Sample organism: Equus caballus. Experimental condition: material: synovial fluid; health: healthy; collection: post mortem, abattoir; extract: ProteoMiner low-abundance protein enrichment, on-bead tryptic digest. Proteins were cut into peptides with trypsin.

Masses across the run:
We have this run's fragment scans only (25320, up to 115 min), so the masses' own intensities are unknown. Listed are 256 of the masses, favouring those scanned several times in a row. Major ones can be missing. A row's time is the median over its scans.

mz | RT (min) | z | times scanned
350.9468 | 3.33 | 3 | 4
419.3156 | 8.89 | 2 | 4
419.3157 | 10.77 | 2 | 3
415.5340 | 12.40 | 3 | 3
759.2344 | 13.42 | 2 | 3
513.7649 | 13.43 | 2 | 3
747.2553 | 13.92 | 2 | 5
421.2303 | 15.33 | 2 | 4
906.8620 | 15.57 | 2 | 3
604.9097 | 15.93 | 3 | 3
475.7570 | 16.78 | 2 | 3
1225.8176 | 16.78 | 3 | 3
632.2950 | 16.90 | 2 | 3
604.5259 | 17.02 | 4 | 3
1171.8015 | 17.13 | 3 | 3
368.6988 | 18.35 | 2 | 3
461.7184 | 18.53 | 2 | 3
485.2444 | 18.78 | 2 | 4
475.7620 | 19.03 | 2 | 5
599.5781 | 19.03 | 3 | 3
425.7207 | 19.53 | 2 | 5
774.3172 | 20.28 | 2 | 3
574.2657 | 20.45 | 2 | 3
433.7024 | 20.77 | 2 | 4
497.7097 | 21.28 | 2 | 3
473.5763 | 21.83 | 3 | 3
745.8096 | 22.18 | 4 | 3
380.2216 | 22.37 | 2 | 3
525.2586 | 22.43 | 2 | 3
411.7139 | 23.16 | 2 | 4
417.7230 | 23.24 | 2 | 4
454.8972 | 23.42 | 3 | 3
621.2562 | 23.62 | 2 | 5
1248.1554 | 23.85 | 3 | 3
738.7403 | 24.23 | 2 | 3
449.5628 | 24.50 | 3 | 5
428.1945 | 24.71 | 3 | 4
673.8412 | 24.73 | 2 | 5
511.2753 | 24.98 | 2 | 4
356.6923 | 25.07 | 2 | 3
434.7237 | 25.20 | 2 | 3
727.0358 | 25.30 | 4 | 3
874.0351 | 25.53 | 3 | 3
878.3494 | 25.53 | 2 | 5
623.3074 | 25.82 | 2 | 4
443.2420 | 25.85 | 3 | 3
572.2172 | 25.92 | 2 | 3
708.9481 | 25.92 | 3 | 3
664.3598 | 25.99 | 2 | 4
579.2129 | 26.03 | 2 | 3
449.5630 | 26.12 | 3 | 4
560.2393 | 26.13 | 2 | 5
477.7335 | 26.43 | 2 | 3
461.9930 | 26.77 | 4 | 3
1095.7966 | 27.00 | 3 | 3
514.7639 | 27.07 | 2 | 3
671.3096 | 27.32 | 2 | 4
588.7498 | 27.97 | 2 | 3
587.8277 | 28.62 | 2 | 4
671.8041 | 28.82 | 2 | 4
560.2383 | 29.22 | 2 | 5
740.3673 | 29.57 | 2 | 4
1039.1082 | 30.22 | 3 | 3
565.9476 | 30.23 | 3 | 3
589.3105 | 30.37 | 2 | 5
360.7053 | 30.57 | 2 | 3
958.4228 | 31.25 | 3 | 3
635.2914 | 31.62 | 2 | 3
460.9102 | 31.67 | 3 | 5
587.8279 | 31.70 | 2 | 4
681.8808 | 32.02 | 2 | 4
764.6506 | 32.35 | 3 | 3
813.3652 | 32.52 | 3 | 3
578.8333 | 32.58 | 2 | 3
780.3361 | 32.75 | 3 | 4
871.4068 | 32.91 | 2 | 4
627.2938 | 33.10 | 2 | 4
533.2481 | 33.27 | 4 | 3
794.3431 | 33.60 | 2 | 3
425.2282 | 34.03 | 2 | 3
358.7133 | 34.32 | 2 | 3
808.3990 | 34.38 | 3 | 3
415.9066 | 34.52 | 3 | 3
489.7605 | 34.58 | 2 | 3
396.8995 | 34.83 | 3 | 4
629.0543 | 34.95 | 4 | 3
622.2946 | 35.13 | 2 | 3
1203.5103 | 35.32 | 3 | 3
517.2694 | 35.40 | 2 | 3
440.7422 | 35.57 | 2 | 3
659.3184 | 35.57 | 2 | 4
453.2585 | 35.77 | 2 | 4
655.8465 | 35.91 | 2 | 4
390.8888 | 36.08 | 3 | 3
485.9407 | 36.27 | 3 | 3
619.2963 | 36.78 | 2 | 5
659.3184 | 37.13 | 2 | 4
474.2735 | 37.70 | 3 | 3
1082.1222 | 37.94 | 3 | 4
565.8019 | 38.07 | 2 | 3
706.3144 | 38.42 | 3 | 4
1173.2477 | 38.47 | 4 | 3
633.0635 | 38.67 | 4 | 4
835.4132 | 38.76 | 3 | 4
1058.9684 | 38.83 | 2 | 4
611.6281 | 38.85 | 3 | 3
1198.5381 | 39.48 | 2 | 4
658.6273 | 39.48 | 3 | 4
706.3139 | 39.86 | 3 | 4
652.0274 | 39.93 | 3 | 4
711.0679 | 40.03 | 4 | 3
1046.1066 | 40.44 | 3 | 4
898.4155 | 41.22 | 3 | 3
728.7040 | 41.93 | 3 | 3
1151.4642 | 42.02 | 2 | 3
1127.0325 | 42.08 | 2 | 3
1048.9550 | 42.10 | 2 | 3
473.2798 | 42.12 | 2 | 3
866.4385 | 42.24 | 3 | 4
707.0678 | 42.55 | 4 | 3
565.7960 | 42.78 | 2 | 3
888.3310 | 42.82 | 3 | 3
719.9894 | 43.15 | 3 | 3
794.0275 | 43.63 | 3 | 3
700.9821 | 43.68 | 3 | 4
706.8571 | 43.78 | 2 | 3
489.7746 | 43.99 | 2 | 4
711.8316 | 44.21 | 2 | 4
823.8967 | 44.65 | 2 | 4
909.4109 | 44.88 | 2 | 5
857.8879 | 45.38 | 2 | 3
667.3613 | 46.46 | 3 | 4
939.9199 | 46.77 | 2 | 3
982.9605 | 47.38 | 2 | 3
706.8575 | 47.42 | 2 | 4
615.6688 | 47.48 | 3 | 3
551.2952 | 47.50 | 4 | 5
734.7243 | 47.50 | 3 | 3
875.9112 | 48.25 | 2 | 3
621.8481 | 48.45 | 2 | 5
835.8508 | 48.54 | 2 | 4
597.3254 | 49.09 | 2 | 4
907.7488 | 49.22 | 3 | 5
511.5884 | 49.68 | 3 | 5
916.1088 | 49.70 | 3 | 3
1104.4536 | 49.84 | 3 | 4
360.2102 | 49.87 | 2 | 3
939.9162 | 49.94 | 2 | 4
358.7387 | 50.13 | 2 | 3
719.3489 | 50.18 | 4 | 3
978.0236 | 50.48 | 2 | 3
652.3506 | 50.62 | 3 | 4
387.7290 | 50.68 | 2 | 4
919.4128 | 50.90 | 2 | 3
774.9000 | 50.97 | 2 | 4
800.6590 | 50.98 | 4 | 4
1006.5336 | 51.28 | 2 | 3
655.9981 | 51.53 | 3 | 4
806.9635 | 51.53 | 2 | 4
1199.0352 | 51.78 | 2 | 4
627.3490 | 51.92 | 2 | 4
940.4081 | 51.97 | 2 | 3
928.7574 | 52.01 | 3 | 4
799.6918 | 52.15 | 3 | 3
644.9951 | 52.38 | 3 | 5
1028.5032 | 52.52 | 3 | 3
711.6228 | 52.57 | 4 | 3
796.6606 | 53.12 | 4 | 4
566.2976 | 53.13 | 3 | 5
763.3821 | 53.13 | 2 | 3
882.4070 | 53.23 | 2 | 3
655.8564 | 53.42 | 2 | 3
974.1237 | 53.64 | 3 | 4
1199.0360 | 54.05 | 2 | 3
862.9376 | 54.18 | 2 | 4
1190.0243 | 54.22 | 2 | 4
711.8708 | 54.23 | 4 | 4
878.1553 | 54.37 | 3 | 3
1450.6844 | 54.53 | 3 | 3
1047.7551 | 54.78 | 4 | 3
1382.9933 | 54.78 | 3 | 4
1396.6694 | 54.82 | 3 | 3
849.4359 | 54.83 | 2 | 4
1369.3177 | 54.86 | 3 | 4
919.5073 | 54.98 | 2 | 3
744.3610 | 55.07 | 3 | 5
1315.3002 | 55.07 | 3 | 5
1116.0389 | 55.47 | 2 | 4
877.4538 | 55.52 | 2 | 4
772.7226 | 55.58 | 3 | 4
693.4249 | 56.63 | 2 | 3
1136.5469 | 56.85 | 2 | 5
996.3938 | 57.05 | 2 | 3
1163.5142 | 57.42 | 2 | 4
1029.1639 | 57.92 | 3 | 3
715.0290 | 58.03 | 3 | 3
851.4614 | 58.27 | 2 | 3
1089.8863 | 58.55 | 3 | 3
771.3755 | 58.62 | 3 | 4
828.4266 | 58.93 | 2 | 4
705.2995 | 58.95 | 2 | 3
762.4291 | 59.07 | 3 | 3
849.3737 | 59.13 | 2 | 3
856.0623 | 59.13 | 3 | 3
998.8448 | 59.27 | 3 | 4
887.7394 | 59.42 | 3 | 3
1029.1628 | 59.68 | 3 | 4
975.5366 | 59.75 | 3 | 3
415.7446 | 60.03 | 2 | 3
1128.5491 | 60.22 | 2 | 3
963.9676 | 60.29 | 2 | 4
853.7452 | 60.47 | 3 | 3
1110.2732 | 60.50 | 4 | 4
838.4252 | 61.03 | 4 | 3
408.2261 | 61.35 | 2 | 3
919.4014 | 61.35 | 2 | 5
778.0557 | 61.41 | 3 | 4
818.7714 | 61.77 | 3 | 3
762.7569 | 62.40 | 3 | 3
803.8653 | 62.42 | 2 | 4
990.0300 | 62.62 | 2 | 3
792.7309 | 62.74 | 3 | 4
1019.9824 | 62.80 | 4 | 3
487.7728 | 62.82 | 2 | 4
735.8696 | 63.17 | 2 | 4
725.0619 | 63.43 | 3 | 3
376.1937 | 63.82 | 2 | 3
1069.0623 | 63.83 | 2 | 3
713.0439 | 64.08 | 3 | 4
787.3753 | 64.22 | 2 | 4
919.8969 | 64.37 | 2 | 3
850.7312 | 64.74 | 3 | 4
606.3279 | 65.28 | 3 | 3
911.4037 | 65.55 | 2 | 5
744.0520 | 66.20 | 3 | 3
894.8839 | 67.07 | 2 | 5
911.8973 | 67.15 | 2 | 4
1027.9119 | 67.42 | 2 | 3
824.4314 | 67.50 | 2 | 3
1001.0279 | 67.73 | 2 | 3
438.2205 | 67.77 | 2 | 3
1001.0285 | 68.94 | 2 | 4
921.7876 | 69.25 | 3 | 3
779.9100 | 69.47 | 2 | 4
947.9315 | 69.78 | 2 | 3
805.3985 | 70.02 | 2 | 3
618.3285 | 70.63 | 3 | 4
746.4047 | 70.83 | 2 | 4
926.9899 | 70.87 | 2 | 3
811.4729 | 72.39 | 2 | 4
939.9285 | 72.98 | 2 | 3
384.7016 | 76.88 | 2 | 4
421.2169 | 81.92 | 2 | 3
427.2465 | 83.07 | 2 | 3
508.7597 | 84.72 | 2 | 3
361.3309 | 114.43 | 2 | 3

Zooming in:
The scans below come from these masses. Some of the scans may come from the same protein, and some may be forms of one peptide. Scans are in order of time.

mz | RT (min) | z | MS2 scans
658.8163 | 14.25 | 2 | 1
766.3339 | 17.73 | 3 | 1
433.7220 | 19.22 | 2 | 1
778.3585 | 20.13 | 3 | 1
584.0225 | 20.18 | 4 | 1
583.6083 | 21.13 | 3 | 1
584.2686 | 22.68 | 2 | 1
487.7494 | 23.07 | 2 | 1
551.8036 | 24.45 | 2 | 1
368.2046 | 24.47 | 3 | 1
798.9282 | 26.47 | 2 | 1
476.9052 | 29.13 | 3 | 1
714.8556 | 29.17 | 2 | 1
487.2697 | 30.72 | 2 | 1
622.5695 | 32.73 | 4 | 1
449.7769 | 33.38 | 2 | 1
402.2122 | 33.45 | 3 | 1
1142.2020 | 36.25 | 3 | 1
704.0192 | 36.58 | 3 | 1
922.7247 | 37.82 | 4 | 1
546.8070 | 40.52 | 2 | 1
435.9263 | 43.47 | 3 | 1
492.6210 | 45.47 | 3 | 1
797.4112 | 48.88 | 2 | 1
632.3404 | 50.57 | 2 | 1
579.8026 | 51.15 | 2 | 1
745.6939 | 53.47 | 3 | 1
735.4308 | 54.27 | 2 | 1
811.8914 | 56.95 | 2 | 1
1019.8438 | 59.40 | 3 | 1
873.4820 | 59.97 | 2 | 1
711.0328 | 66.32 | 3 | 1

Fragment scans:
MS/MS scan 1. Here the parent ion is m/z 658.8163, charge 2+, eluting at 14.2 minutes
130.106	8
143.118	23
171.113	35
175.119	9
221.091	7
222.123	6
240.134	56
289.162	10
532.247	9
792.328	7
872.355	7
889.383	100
Plausible peptides:
1. VAEKPMENENR - 0.99
Assignments: a2 (143.12) | b2 (171.11) | y1 (175.12) | y2 (289.16) | y4 (532.25) | y6 (792.33) | y7-NH3 (872.36) | y7 (889.38)

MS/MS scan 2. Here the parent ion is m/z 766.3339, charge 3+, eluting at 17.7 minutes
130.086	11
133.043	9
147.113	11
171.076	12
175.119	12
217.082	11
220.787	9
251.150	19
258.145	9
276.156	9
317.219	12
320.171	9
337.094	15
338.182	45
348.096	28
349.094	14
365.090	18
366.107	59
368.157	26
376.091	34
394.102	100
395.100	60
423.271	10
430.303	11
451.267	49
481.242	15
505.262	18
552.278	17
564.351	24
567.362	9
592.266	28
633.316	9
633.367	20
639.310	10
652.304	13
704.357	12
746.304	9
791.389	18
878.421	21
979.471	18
Plausible peptides:
1. TEHLASC(cam)SEDSTTSSAQTQEK - 0.99
Assignments: y1-NH3 (130.09) | immonium C(cam) (133.04) | y1 (147.11) | y2-H2O (258.15) | y2 (276.16) | b3 (368.16) | b4 (481.24) | y4 (505.26) | b5 (552.28) | y5 (633.32) | b6 (639.31) | y6 (704.36) | y7 (791.39) | y8 (878.42) | y9 (979.47)

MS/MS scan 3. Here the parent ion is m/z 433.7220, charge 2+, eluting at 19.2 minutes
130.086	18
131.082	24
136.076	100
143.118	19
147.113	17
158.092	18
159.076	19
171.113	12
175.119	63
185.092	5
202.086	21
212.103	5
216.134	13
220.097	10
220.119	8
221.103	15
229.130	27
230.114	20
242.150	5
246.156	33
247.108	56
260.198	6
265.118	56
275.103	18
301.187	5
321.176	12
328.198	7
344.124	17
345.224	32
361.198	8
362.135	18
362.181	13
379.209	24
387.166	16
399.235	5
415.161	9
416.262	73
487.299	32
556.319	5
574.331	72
Plausible peptides:
1. EYSAAVAR - 0.99
Assignments: internal-SA-CO (131.08) | immonium Y (136.08) | internal-AV-CO (143.12) | y1-NH3 (158.09) | internal-SA (159.08) | internal-AV (171.11) | y1 (175.12) | internal-SAA-H2O (212.10) | y2-NH3 (229.13) | internal-SAA (230.11) | internal-AAV (242.15) | y2 (246.16) | a2 (265.12) | b2-H2O (275.10) | y3-NH3 (328.20) | y3 (345.22) | b3-H2O (362.14) | y4-NH3 (399.24) | y4 (416.26) | y5 (487.30) | y6-H2O (556.32) | y6 (574.33)

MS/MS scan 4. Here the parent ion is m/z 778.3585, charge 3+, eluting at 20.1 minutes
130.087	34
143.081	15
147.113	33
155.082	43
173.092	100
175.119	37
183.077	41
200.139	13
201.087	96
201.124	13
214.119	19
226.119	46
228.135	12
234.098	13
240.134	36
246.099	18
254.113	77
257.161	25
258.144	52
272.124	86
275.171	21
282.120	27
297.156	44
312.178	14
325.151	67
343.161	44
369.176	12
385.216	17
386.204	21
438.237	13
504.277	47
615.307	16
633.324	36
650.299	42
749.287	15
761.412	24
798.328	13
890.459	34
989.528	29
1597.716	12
Plausible peptides:
1. EAAALGSHGSC(cam)SSEVEKETQQK - 0.99
Assignments: y1-NH3 (130.09) | internal-AA (143.08) | y1 (147.11) | a2 (173.09) | b2-H2O (183.08) | b2 (201.09) | internal-AAA (214.12) | b3-H2O (254.11) | y2-H2O (257.16) | y2-NH3 (258.14) | b3 (272.12) | y2 (275.17) | internal-GSH (282.12) | b4-H2O (325.15) | b4 (343.16) | y3-H2O (385.22) | y3-NH3 (386.20) | b5-H2O (438.24) | y4 (504.28) | y5-H2O (615.31) | y5 (633.32) | y6 (761.41) | y7 (890.46) | y8 (989.53)

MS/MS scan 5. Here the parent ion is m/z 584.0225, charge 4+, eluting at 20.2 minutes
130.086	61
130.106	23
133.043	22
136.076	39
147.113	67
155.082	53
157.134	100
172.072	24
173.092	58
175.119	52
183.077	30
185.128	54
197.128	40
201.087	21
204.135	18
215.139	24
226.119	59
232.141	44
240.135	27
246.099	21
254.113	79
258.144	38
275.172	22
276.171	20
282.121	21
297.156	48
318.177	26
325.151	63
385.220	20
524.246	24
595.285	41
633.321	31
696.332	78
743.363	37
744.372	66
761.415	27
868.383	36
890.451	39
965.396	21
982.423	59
Same neutral mass as scan 4, at another charge and at about the same time. Shared peaks include scan 4's b2, y1, y2, y5, y6 and y7.
Plausible peptides:
1. EAAALGSHGSC(cam)SSEVEKETQQK - 0.90
Assignments: y1-NH3 (130.09) | immonium C(cam) (133.04) | y1 (147.11) | a2 (173.09) | b2-H2O (183.08) | b2 (201.09) | b3-H2O (254.11) | y2-NH3 (258.14) | y2 (275.17) | internal-GSH (282.12) | b4-H2O (325.15) | y3-H2O (385.22) | y5 (633.32) | y6 (761.42) | y7 (890.45)
Probably co-isolated: LANGDTAYEGR (2+, m/z 583.78): y1 (175.12) | b2 (185.13) | y2 (232.14) | y4 (524.25) | y5 (595.29) | y6 (696.33) | y8 (868.38) | y9 (982.42)

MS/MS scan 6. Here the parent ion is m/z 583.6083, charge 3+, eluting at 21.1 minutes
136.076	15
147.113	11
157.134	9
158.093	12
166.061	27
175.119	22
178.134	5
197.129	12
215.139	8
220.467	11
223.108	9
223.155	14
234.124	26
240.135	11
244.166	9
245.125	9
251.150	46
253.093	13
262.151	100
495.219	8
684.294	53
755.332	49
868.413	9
Plausible peptides:
1. LHDEKEEIAGSYDSR - 0.99
Assignments: immonium Y (136.08) | y1-NH3 (158.09) | y1 (175.12) | a2 (223.16) | y2-NH3 (245.13) | b2 (251.15) | internal-HD (253.09) | y2 (262.15) | b4 (495.22) | y6 (684.29) | y7 (755.33) | y8 (868.41)

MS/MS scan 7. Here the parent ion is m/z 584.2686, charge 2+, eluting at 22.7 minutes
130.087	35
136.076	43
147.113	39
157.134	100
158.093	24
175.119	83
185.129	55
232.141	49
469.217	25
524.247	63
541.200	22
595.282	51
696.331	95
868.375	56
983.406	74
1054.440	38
Plausible peptides:
1. LADGPH(cam)GC(cam)AGR - 0.70
Assignments: a2 (157.13) | y1-NH3 (158.09) | y1 (175.12) | b2 (185.13) | y2 (232.14) | y8 (868.38) | y9 (983.41) | y10 (1054.44)

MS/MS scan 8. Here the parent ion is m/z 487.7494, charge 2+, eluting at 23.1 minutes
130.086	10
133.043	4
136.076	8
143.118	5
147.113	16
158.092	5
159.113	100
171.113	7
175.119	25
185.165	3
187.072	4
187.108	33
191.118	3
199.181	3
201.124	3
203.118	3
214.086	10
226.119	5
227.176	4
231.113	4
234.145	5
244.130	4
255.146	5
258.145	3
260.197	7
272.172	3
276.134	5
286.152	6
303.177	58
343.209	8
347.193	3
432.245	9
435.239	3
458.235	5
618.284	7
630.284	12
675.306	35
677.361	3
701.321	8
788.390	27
Plausible peptides:
1. SVLGEADQR - 0.99
Assignments: internal-LG-CO (143.12) | y1-NH3 (158.09) | a2 (159.11) | internal-LG (171.11) | y1 (175.12) | internal-GE (187.07) | b2 (187.11) | y2-NH3 (286.15) | y2 (303.18) | y5 (618.28) | y6 (675.31) | y7 (788.39)

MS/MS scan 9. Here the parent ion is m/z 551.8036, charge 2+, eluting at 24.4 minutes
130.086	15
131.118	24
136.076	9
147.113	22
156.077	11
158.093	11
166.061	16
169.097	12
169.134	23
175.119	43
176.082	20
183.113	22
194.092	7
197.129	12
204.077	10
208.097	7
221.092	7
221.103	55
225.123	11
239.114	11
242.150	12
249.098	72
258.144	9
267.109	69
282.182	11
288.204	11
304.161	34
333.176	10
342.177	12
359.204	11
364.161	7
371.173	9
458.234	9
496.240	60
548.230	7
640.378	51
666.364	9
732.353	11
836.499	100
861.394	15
Plausible peptides:
1. EHPVPALPSR - 0.99
Assignments: y1-NH3 (158.09) | internal-PA (169.10) | internal-PV-CO (169.13) | y1 (175.12) | internal-PV (197.13) | a2 (239.11) | b2-H2O (249.10) | b2 (267.11) | internal-PAL (282.18) | y3-NH3 (342.18) | y3 (359.20) | b3 (364.16) | y6 (640.38) | y8 (836.50)

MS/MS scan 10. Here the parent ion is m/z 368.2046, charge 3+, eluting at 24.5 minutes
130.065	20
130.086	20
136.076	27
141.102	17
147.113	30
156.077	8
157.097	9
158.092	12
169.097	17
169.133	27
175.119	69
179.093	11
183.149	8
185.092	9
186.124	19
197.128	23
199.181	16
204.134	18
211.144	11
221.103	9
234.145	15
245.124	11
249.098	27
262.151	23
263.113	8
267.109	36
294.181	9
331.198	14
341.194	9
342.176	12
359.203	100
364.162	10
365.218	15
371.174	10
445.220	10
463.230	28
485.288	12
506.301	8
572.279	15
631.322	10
The same neutral mass as scan 9, in a different charge state and at about the same time. Shared peaks include that scan's b2, b3, y1 and y3.
Plausible peptides:
1. EHPVPALPSR - 0.99
Assignments: internal-PA-CO (141.10) | internal-PS-CO (157.10) | y1-NH3 (158.09) | internal-PA (169.10) | internal-PV-CO (169.13) | y1 (175.12) | internal-LP-CO (183.15) | internal-PS (185.09) | internal-PV (197.13) | internal-LP (211.14) | y2-NH3 (245.12) | b2-H2O (249.10) | y2 (262.15) | b2 (267.11) | internal-PVP (294.18) | y3-H2O (341.19) | y3-NH3 (342.18) | y3 (359.20) | b3 (364.16) | internal-PVPA (365.22) | b4-H2O (445.22) | b4 (463.23) | b6 (631.32)

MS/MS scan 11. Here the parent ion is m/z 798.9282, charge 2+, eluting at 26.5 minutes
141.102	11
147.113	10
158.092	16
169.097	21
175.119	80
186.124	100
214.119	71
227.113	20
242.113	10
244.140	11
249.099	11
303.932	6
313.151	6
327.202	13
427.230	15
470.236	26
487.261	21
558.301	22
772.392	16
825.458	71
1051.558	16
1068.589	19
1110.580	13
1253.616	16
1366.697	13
Plausible peptides:
1. NVLSDSRPAVAPGSAR - 0.90
Assignments: internal-PA-CO (141.10) | y1-NH3 (158.09) | internal-PA (169.10) | y1 (175.12) | a2 (186.12) | b2 (214.12) | internal-PGS (242.11) | internal-SR (244.14) | internal-APGS (313.15) | b3 (327.20) | y5-NH3 (470.24) | y5 (487.26) | y6 (558.30) | b7 (772.39) | y9 (825.46) | y11-NH3 (1051.56) | y11 (1068.59) | b11 (1110.58) | y13-NH3 (1253.62) | y14-NH3 (1366.70)

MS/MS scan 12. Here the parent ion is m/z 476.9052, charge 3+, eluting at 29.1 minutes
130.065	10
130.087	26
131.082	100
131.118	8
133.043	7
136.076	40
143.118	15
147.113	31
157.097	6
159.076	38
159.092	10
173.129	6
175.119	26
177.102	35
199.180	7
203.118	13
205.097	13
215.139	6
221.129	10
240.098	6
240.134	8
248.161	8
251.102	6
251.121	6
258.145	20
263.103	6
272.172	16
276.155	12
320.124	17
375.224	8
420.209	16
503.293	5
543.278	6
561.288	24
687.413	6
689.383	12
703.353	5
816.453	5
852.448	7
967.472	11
Plausible peptides:
1. SAVGFDYKGEVEK - 0.99
Assignments: y1-NH3 (130.09) | a2 (131.08) | immonium Y (136.08) | y1 (147.11) | internal-VG (157.10) | b2 (159.08) | internal-GF-CO (177.10) | internal-GF (205.10) | b3-H2O (240.13) | b3 (258.15) | internal-FD (263.10) | y2 (276.16) | internal-GFD (320.12) | y3 (375.22) | y5-H2O (543.28) | y5 (561.29) | y6 (689.38) | y7 (852.45) | y8 (967.47)

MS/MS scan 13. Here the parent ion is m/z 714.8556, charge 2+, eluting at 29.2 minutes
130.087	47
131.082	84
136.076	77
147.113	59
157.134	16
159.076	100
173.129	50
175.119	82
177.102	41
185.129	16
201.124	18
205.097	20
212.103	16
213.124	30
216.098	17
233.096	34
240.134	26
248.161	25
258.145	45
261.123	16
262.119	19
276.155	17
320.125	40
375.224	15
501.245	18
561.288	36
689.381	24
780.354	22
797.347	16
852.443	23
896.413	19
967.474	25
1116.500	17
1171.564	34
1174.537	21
Same neutral mass as scan 12, at another charge and at about the same time. Recurring here: that scan's b3, y1, y2, y3, y5, y6, y7 and y8.
Plausible peptides:
1. SAVGFDYKGEVEK - 0.99
Assignments: y1-NH3 (130.09) | a2 (131.08) | immonium Y (136.08) | y1 (147.11) | b2 (159.08) | internal-GF-CO (177.10) | internal-GF (205.10) | b3-H2O (240.13) | b3 (258.15) | y2 (276.16) | internal-GFD (320.13) | y3 (375.22) | y5 (561.29) | y6 (689.38) | y7 (852.44) | y8 (967.47) | y10 (1171.56)

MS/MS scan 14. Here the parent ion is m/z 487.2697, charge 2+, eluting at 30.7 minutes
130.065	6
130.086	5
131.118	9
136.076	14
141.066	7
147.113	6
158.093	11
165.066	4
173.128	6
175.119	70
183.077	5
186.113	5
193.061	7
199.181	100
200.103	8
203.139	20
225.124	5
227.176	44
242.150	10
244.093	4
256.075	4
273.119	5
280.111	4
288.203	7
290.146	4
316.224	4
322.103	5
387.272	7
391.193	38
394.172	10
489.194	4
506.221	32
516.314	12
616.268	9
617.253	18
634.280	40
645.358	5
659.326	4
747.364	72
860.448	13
Plausible peptides:
1. LLLQDTDR - 0.99
Assignments: y1-NH3 (158.09) | y1 (175.12) | a2 (199.18) | b2 (227.18) | internal-LQ (242.15) | internal-QD (244.09) | y2-NH3 (273.12) | y2 (290.15) | y3 (391.19) | y4-NH3 (489.19) | y4 (506.22) | y5-H2O (616.27) | y5-NH3 (617.25) | y5 (634.28) | y6 (747.36) | y7 (860.45)

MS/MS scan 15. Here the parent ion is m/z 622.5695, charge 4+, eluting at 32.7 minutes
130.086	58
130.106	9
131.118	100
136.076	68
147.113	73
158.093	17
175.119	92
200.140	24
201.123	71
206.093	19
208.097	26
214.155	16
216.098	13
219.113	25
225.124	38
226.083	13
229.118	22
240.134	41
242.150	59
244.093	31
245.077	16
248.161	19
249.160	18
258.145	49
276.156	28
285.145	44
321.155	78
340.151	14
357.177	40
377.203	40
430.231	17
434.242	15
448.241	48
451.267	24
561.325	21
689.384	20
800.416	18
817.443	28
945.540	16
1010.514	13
Plausible peptides:
1. LQDLQGEKDALDSEKQQIATEK - 0.90
Assignments: y1-NH3 (130.09) | y1 (147.11) | internal-DL-CO (201.12) | a2 (214.16) | internal-QD-CO (216.10) | b2-NH3 (225.12) | internal-DL (229.12) | b2 (242.15) | internal-QD (244.09) | y2-H2O (258.15) | y2 (276.16) | b3-NH3 (340.15) | b3 (357.18) | y3 (377.20) | y4-H2O (430.23) | y4 (448.24) | y5 (561.33) | y6 (689.38) | y7-NH3 (800.42) | y7 (817.44) | y8 (945.54)

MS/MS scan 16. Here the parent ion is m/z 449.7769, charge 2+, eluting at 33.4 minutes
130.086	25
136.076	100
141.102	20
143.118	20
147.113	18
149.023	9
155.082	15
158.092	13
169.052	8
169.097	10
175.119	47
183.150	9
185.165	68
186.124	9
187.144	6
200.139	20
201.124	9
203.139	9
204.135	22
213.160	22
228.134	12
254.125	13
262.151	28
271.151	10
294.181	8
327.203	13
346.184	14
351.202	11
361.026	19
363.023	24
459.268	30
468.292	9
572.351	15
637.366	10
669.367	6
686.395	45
Plausible peptides:
1. LVNIIGNR - 0.99
Assignments: y1-NH3 (158.09) | y1 (175.12) | a2 (185.17) | b2 (213.16) | y2-H2O (271.15) | b3 (327.20) | y3 (346.18) | y4 (459.27) | y5 (572.35) | y6-NH3 (669.37) | y6 (686.40)

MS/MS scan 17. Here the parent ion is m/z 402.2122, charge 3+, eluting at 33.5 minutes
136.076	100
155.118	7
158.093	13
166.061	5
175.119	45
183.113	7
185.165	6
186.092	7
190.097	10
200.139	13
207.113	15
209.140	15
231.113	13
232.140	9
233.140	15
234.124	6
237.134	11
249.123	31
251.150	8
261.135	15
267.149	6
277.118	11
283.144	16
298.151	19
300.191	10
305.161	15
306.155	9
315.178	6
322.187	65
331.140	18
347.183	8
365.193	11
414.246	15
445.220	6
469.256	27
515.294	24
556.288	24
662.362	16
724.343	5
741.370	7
Plausible peptides:
1. NIHVGQSFFR - 0.99
Assignments: y1-NH3 (158.09) | y1 (175.12) | a2 (200.14) | y2-NH3 (305.16) | y2 (322.19) | b3-H2O (347.18) | b3 (365.19) | y3 (469.26) | y4 (556.29) | y6-NH3 (724.34) | y6 (741.37)

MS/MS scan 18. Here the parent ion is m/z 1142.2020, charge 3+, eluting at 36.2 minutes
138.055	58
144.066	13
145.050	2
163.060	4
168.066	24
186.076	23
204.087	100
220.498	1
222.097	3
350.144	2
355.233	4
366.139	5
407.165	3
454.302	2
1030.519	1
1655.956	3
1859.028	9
Plausible peptides: not identified

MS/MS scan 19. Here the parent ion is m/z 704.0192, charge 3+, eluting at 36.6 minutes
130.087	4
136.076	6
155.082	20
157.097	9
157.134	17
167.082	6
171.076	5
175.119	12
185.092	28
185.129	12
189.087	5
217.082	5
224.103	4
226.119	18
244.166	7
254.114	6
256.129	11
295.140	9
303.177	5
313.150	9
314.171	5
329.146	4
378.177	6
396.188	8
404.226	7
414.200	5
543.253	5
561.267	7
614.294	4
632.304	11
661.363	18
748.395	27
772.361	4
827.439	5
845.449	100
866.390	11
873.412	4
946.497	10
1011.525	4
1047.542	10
Plausible peptides:
1. PGASTFAASTTATTPSGSLTGAR - 0.99
Assignments: b2 (155.08) | internal-PS-CO (157.10) | internal-PS-H2O (167.08) | internal-ST-H2O (171.08) | y1 (175.12) | internal-PS (185.09) | internal-ST (189.09) | b3 (226.12) | b4-H2O (295.14) | y3 (303.18) | b4 (313.15) | internal-PSGS (329.15) | b5-H2O (396.19) | y4 (404.23) | b5 (414.20) | b6-H2O (543.25) | b6 (561.27) | b7-H2O (614.29) | b7 (632.30) | y7 (661.36) | y8 (748.40) | b9-H2O (772.36) | y9-H2O (827.44) | y9 (845.45) | b10-H2O (873.41) | y10 (946.50) | y11 (1047.54)

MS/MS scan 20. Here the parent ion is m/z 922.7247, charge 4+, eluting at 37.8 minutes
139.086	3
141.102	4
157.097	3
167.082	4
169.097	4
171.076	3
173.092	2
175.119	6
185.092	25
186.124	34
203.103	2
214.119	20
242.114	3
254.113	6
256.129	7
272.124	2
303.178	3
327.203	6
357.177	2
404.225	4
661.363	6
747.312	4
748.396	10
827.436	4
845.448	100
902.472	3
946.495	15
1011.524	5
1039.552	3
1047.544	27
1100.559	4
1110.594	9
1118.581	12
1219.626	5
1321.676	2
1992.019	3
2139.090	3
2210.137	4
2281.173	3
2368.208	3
Compared with scan 19, the neutral mass is about 1577.83 Da heavier. Recurring here: that scan's y1, y3, y4, y7, y8, y9, y10 and y11. Shifted by that mass: that scan's b5 to 1992.02 (b21 here), b6 to 2139.09 (b22 here), b7 to 2210.14 (b23 here).
Plausible peptides:
1. NVLSDSRPAVAPGSARPGASTFAASTTATTPSGSLTGAR - 0.99
Assignments: internal-PA-CO (141.10) | internal-PS-CO (157.10) | internal-PS-H2O (167.08) | internal-PA (169.10) | internal-TA (173.09) | y1 (175.12) | internal-PS (185.09) | a2 (186.12) | internal-TT (203.10) | b2 (214.12) | internal-PGS (242.11) | y3 (303.18) | b3 (327.20) | y4 (404.23) | y7 (661.36) | y8 (748.40) | y9-H2O (827.44) | y9 (845.45) | b19 2+ (902.47) | y10 (946.50) | b10 (1039.55) | y11 (1047.54) | b11 (1110.59) | y12 (1118.58) | y13 (1219.63) | b21 (1992.02) | b22 (2139.09) | b23 (2210.14) | b24 (2281.17) | b25 (2368.21)

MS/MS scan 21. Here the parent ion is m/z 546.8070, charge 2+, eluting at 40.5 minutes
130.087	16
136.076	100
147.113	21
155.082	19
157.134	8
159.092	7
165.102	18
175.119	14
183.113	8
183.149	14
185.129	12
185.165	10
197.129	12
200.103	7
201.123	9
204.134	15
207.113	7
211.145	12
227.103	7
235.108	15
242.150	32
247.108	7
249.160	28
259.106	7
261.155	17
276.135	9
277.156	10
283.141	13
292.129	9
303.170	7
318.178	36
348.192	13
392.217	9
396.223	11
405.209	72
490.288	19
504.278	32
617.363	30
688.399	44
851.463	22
Plausible peptides:
1. GALYALVSGGGK - 0.99
Assignments: y1-NH3 (130.09) | immonium Y (136.08) | y1 (147.11) | internal-AL-CO (157.13) | internal-AL (185.13) | y2 (204.13) | internal-YA-CO (207.11) | internal-YA (235.11) | b3 (242.15) | internal-LY-CO (249.16) | internal-SGGG (259.11) | y3 (261.16) | internal-LY (277.16) | y4 (318.18) | internal-ALY (348.19) | b4 (405.21) | y6 (504.28) | y7 (617.36) | b7 (688.40) | y9 (851.46)

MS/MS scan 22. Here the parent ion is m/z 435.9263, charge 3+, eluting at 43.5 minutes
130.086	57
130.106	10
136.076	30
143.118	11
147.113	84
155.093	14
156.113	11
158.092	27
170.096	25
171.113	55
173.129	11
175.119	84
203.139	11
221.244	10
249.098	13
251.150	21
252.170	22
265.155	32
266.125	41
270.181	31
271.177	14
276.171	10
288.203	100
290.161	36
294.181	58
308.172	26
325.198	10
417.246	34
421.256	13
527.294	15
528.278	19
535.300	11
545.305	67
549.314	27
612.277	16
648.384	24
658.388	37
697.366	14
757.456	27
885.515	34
Plausible peptides:
1. LGLHQVLQELR - 0.98
Assignments: a2 (143.12) | y1-NH3 (158.09) | b2 (171.11) | y1 (175.12) | internal-LH (251.15) | internal-HQ (266.13) | y2-NH3 (271.18) | y2 (288.20) | internal-GLH (308.17) | y3 (417.25) | b4 (421.26) | y4-H2O (527.29) | y4-NH3 (528.28) | y4 (545.31) | b5 (549.31) | b6 (648.38) | y5 (658.39) | y6 (757.46) | y7 (885.52)

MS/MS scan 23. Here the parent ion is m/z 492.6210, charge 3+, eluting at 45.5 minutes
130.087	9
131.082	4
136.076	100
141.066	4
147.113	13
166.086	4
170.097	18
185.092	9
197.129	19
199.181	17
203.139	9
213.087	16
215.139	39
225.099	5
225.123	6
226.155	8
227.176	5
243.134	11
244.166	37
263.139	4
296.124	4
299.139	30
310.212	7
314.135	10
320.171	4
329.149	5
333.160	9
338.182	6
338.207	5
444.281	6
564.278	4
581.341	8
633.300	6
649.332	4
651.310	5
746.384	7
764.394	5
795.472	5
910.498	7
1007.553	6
Plausible peptides:
1. ELILPDTLHSLPK - 0.99
Assignments: y1-NH3 (130.09) | y1 (147.11) | a2 (215.14) | b2-H2O (225.12) | y2-H2O (226.16) | b2 (243.13) | y2 (244.17) | internal-PDT-H2O (296.12) | internal-PDT (314.14) | internal-LHS-H2O (320.17) | internal-LHS (338.18) | b3-H2O (338.21) | y4 (444.28) | internal-PDTLH (564.28) | y5 (581.34) | internal-PDTLHS (651.31) | y7 (795.47) | y8 (910.50) | y9 (1007.55)

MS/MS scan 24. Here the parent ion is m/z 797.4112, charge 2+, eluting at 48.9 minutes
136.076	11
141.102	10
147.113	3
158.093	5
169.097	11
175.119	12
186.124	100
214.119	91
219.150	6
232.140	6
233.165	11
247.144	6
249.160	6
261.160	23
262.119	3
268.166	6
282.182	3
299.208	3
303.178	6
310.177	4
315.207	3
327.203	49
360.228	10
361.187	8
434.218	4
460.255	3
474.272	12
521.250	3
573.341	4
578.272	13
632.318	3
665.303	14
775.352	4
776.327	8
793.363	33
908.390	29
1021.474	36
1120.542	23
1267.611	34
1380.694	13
Plausible peptides:
1. NVIFVIDQSGSMAGR - 0.90
Assignments: y1-NH3 (158.09) | y1 (175.12) | a2 (186.12) | b2 (214.12) | internal-FV-CO (219.15) | y2 (232.14) | internal-IF-CO (233.17) | internal-FV (247.14) | internal-IF (261.16) | a3 (299.21) | y3 (303.18) | b3-NH3 (310.18) | b3 (327.20) | internal-VIF (360.23) | y4 (434.22) | b4 (474.27) | y5 (521.25) | b5 (573.34) | y6 (578.27) | y7 (665.30) | y8-H2O (775.35) | y8 (793.36) | y9 (908.39) | y10 (1021.47) | y11 (1120.54) | y12 (1267.61) | y13 (1380.69)

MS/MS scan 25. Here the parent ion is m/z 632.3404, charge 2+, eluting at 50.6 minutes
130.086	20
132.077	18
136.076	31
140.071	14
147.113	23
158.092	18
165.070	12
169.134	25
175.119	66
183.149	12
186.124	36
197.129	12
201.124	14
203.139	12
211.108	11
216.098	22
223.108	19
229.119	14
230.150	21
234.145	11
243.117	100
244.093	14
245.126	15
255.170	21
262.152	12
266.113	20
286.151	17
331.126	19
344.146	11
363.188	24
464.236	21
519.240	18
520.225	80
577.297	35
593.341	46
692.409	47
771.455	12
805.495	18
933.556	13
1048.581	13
Plausible peptides:
1. TNDQLVAFLSR - 0.99
Assignments: y1-NH3 (158.09) | y1 (175.12) | b2 (216.10) | y2-NH3 (245.13) | y2 (262.15) | b3 (331.13) | y5 (593.34) | y6 (692.41) | y7 (805.50) | y8 (933.56) | y9 (1048.58)

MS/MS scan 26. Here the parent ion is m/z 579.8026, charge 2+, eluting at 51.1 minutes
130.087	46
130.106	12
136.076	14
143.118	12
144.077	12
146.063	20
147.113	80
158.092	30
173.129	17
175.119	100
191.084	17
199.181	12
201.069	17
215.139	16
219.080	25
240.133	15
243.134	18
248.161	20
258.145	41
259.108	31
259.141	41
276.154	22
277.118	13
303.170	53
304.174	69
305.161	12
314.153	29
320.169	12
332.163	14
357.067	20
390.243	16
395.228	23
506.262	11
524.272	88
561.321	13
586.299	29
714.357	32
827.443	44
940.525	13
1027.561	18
Plausible peptides:
1. MSILQTYFR - 0.99
Assignments: immonium Y (136.08) | y1-NH3 (158.09) | y1 (175.12) | a2 (191.08) | b2-H2O (201.07) | b2 (219.08) | y2-NH3 (305.16) | b3-H2O (314.15) | b3 (332.16) | internal-LQTY (506.26) | y4 (586.30) | y5 (714.36) | y6 (827.44) | y7 (940.53) | y8 (1027.56)

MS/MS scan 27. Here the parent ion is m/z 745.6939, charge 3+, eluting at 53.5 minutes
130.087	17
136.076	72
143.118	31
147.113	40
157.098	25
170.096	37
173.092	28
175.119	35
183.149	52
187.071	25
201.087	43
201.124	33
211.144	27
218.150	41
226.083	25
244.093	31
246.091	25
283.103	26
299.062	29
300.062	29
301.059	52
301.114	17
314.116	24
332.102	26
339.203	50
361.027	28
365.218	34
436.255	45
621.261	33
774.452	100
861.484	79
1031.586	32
Plausible peptides:
1. EAMNC(cam)GLGQNEGLSPLQAFAK - 0.90
Assignments: y1-NH3 (130.09) | y1 (147.11) | a2 (173.09) | internal-PL-CO (183.15) | internal-EG (187.07) | b2 (201.09) | y2-NH3 (201.12) | internal-PL (211.14) | y2 (218.15) | internal-NE-H2O (226.08) | internal-NE (244.09) | internal-MN (246.09) | internal-NEG-H2O (283.10) | internal-NEG (301.11) | b3-H2O (314.12) | internal-NC(cam)G (332.10) | y6 2+ (339.20) | y3 (365.22) | y4 (436.26) | y7 (774.45) | y8 (861.48) | y10 (1031.59)

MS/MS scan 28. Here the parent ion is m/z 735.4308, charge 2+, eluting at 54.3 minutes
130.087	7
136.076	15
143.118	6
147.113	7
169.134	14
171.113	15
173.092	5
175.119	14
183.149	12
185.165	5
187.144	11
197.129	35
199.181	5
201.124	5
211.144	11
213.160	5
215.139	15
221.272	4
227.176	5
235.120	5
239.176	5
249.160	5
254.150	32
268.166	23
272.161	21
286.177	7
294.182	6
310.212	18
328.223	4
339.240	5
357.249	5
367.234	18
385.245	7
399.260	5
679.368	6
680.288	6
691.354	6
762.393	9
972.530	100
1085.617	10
Plausible peptides:
1. VATLLPLAATC(cam)ALR - 0.99
Assignments: a2 (143.12) | b2 (171.11) | internal-AT (173.09) | y1 (175.12) | internal-LP-CO (183.15) | internal-TL-CO (187.14) | internal-TL-H2O (197.13) | internal-LL-CO (199.18) | internal-LP (211.14) | internal-TL (215.14) | internal-LL (227.18) | b3-H2O (254.15) | internal-ATL-H2O (268.17) | b3 (272.16) | internal-ATL (286.18) | internal-TLL-H2O (310.21) | internal-TLL (328.22) | a4 (357.25) | b4-H2O (367.23) | b4 (385.25) | internal-ATLL (399.26) | y6 (691.35) | y7 (762.39) | y9 (972.53) | y10 (1085.62)

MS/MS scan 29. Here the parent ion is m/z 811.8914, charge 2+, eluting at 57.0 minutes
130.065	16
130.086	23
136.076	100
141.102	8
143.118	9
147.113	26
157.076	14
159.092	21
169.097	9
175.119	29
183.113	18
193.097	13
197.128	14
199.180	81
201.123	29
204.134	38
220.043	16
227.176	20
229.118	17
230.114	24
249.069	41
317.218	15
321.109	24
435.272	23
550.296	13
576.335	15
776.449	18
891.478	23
Plausible peptides: not identified

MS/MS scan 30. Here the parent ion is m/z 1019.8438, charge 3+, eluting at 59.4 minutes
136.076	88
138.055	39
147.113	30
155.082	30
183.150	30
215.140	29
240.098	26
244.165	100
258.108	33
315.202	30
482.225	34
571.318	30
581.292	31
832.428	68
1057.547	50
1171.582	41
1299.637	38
Plausible peptides:
1. ELEQVC(cam)NPIITGLYQGAGGPGAGGFGAQAPK - 0.90
Assignments: immonium Y (136.08) | y1 (147.11) | internal-GP (155.08) | a2 (215.14) | internal-EQ-H2O (240.10) | y2 (244.17) | internal-EQ (258.11) | y3 (315.20) | b4-H2O (482.23) | y6 (571.32) | b5-H2O (581.29) | y9 (832.43) | y12 (1057.55) | y14 (1171.58) | y16 (1299.64)

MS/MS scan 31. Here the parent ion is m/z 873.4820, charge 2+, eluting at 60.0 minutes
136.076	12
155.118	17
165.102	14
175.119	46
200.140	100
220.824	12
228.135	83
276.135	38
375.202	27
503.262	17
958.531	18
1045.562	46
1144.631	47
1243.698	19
Plausible peptides:
1. (cam)-GIFQVVSGGTVLQLDR - 0.35
Assignments: y1 (175.12) | a2 (200.14) | b2 (228.14) | internal-FQ (276.14) | b3 (375.20) | b4 (503.26) | y9 (958.53) | y10 (1045.56) | y11 (1144.63) | y12 (1243.70)

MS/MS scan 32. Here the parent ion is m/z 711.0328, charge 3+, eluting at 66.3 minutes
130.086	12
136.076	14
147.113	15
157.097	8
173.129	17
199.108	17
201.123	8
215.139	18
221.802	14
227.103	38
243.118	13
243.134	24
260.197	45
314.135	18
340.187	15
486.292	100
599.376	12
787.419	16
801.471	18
Plausible peptides:
1. LEGSAPTDMLDSLTTIPELK - 0.90
Assignments: y1-NH3 (130.09) | y1 (147.11) | internal-SL-CO (173.13) | internal-PT (199.11) | internal-SL (201.12) | a2 (215.14) | internal-PE (227.10) | b2 (243.13) | y2 (260.20) | internal-PTD (314.14) | internal-IPE (340.19) | y4 (486.29) | y5 (599.38) | y7 (801.47)

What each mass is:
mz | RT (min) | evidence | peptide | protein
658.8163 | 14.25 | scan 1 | VAEKPMENENR | ITIH4
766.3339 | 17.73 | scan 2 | TEHLASC(cam)SEDSTTSSAQTQEK | KNG1
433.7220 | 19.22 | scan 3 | EYSAAVAR | ITIH4
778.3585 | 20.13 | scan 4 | EAAALGSHGSC(cam)SSEVEKETQQK | ATP6V1G1
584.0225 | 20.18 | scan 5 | EAAALGSHGSC(cam)SSEVEKETQQK | ATP6V1G1
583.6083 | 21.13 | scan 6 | LHDEKEEIAGSYDSR | DIAPH1
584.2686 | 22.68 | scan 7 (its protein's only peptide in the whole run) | LADGPH(cam)GC(cam)AGR (uncertain) | SSC5D, if the peptide is right (rests on one peptide)
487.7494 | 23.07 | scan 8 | SVLGEADQR | AARS1
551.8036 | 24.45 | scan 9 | EHPVPALPSR | HCLS1
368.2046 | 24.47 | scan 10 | EHPVPALPSR | HCLS1
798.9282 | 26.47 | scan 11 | NVLSDSRPAVAPGSAR | CORO1B
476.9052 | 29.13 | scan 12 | SAVGFDYKGEVEK | HCLS1
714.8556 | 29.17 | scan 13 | SAVGFDYKGEVEK | HCLS1
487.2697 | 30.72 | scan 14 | LLLQDTDR | ITIH4
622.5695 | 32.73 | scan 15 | LQDLQGEKDALDSEKQQIATEK | DIAPH1
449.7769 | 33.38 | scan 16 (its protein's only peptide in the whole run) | LVNIIGNR | ECHDC1 (rests on one peptide)
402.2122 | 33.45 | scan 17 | NIHVGQSFFR | ITIH4
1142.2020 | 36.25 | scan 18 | unknown | -
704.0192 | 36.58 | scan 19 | PGASTFAASTTATTPSGSLTGAR | CORO1B
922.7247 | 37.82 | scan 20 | NVLSDSRPAVAPGSARPGASTFAASTTATTPSGSLTGAR | CORO1B
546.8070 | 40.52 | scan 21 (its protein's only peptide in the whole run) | GALYALVSGGGK | GZMK (rests on one peptide)
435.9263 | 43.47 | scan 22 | LGLHQVLQELR | DIAPH1
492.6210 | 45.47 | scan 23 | ELILPDTLHSLPK | ARHGEF1
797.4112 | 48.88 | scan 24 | NVIFVIDQSGSMAGR | ITIH4
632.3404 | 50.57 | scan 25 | TNDQLVAFLSR | XYLT1
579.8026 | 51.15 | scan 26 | MSILQTYFR | ATP6V1G1
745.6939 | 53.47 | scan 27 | EAMNC(cam)GLGQNEGLSPLQAFAK | PSMD9
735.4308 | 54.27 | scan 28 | VATLLPLAATC(cam)ALR | MROH1
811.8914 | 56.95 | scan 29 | unknown | -
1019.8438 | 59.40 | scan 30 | ELEQVC(cam)NPIITGLYQGAGGPGAGGFGAQAPK | HSPA1B
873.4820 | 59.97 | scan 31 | (cam)-GIFQVVSGGTVLQLDR (only a guess) | C1QA, if the peptide is right
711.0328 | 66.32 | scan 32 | LEGSAPTDMLDSLTTIPELK | FERMT3

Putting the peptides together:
- Scans 1, 3, 14, 17 and 24: 5 peptides of Inter-alpha-trypsin inhibitor heavy chain 4 (ITIH4, A0A3Q2H3F6). These scans cover residues 180-187, 350-364, 680-690, 693-702 and 913-920 of its 984 residues.
- Scans 4, 5 and 26: 2 peptides of V-type proton ATPase subunit G (ATP6V1G1, A0A3Q2IGG6). These scans cover residues 70-100 of its 129 residues.
- Scans 6, 15 and 22: 3 peptides of Protein diaphanous homolog 1 (DIAPH1, F6Y6I7). These scans cover residues 189-203, 332-342 and 504-525 of its 1300 residues.
- Scans 9, 10, 12 and 13: 2 peptides of Hematopoietic cell-specific Lyn substrate 1 (HCLS1, A0A9L0TC63). These scans cover residues 134-146 and 322-331 of its 465 residues.
- Scans 11, 19 and 20: 3 peptides of Coronin (CORO1B, F7CVF5). These scans cover residues 389-427 of its 468 residues.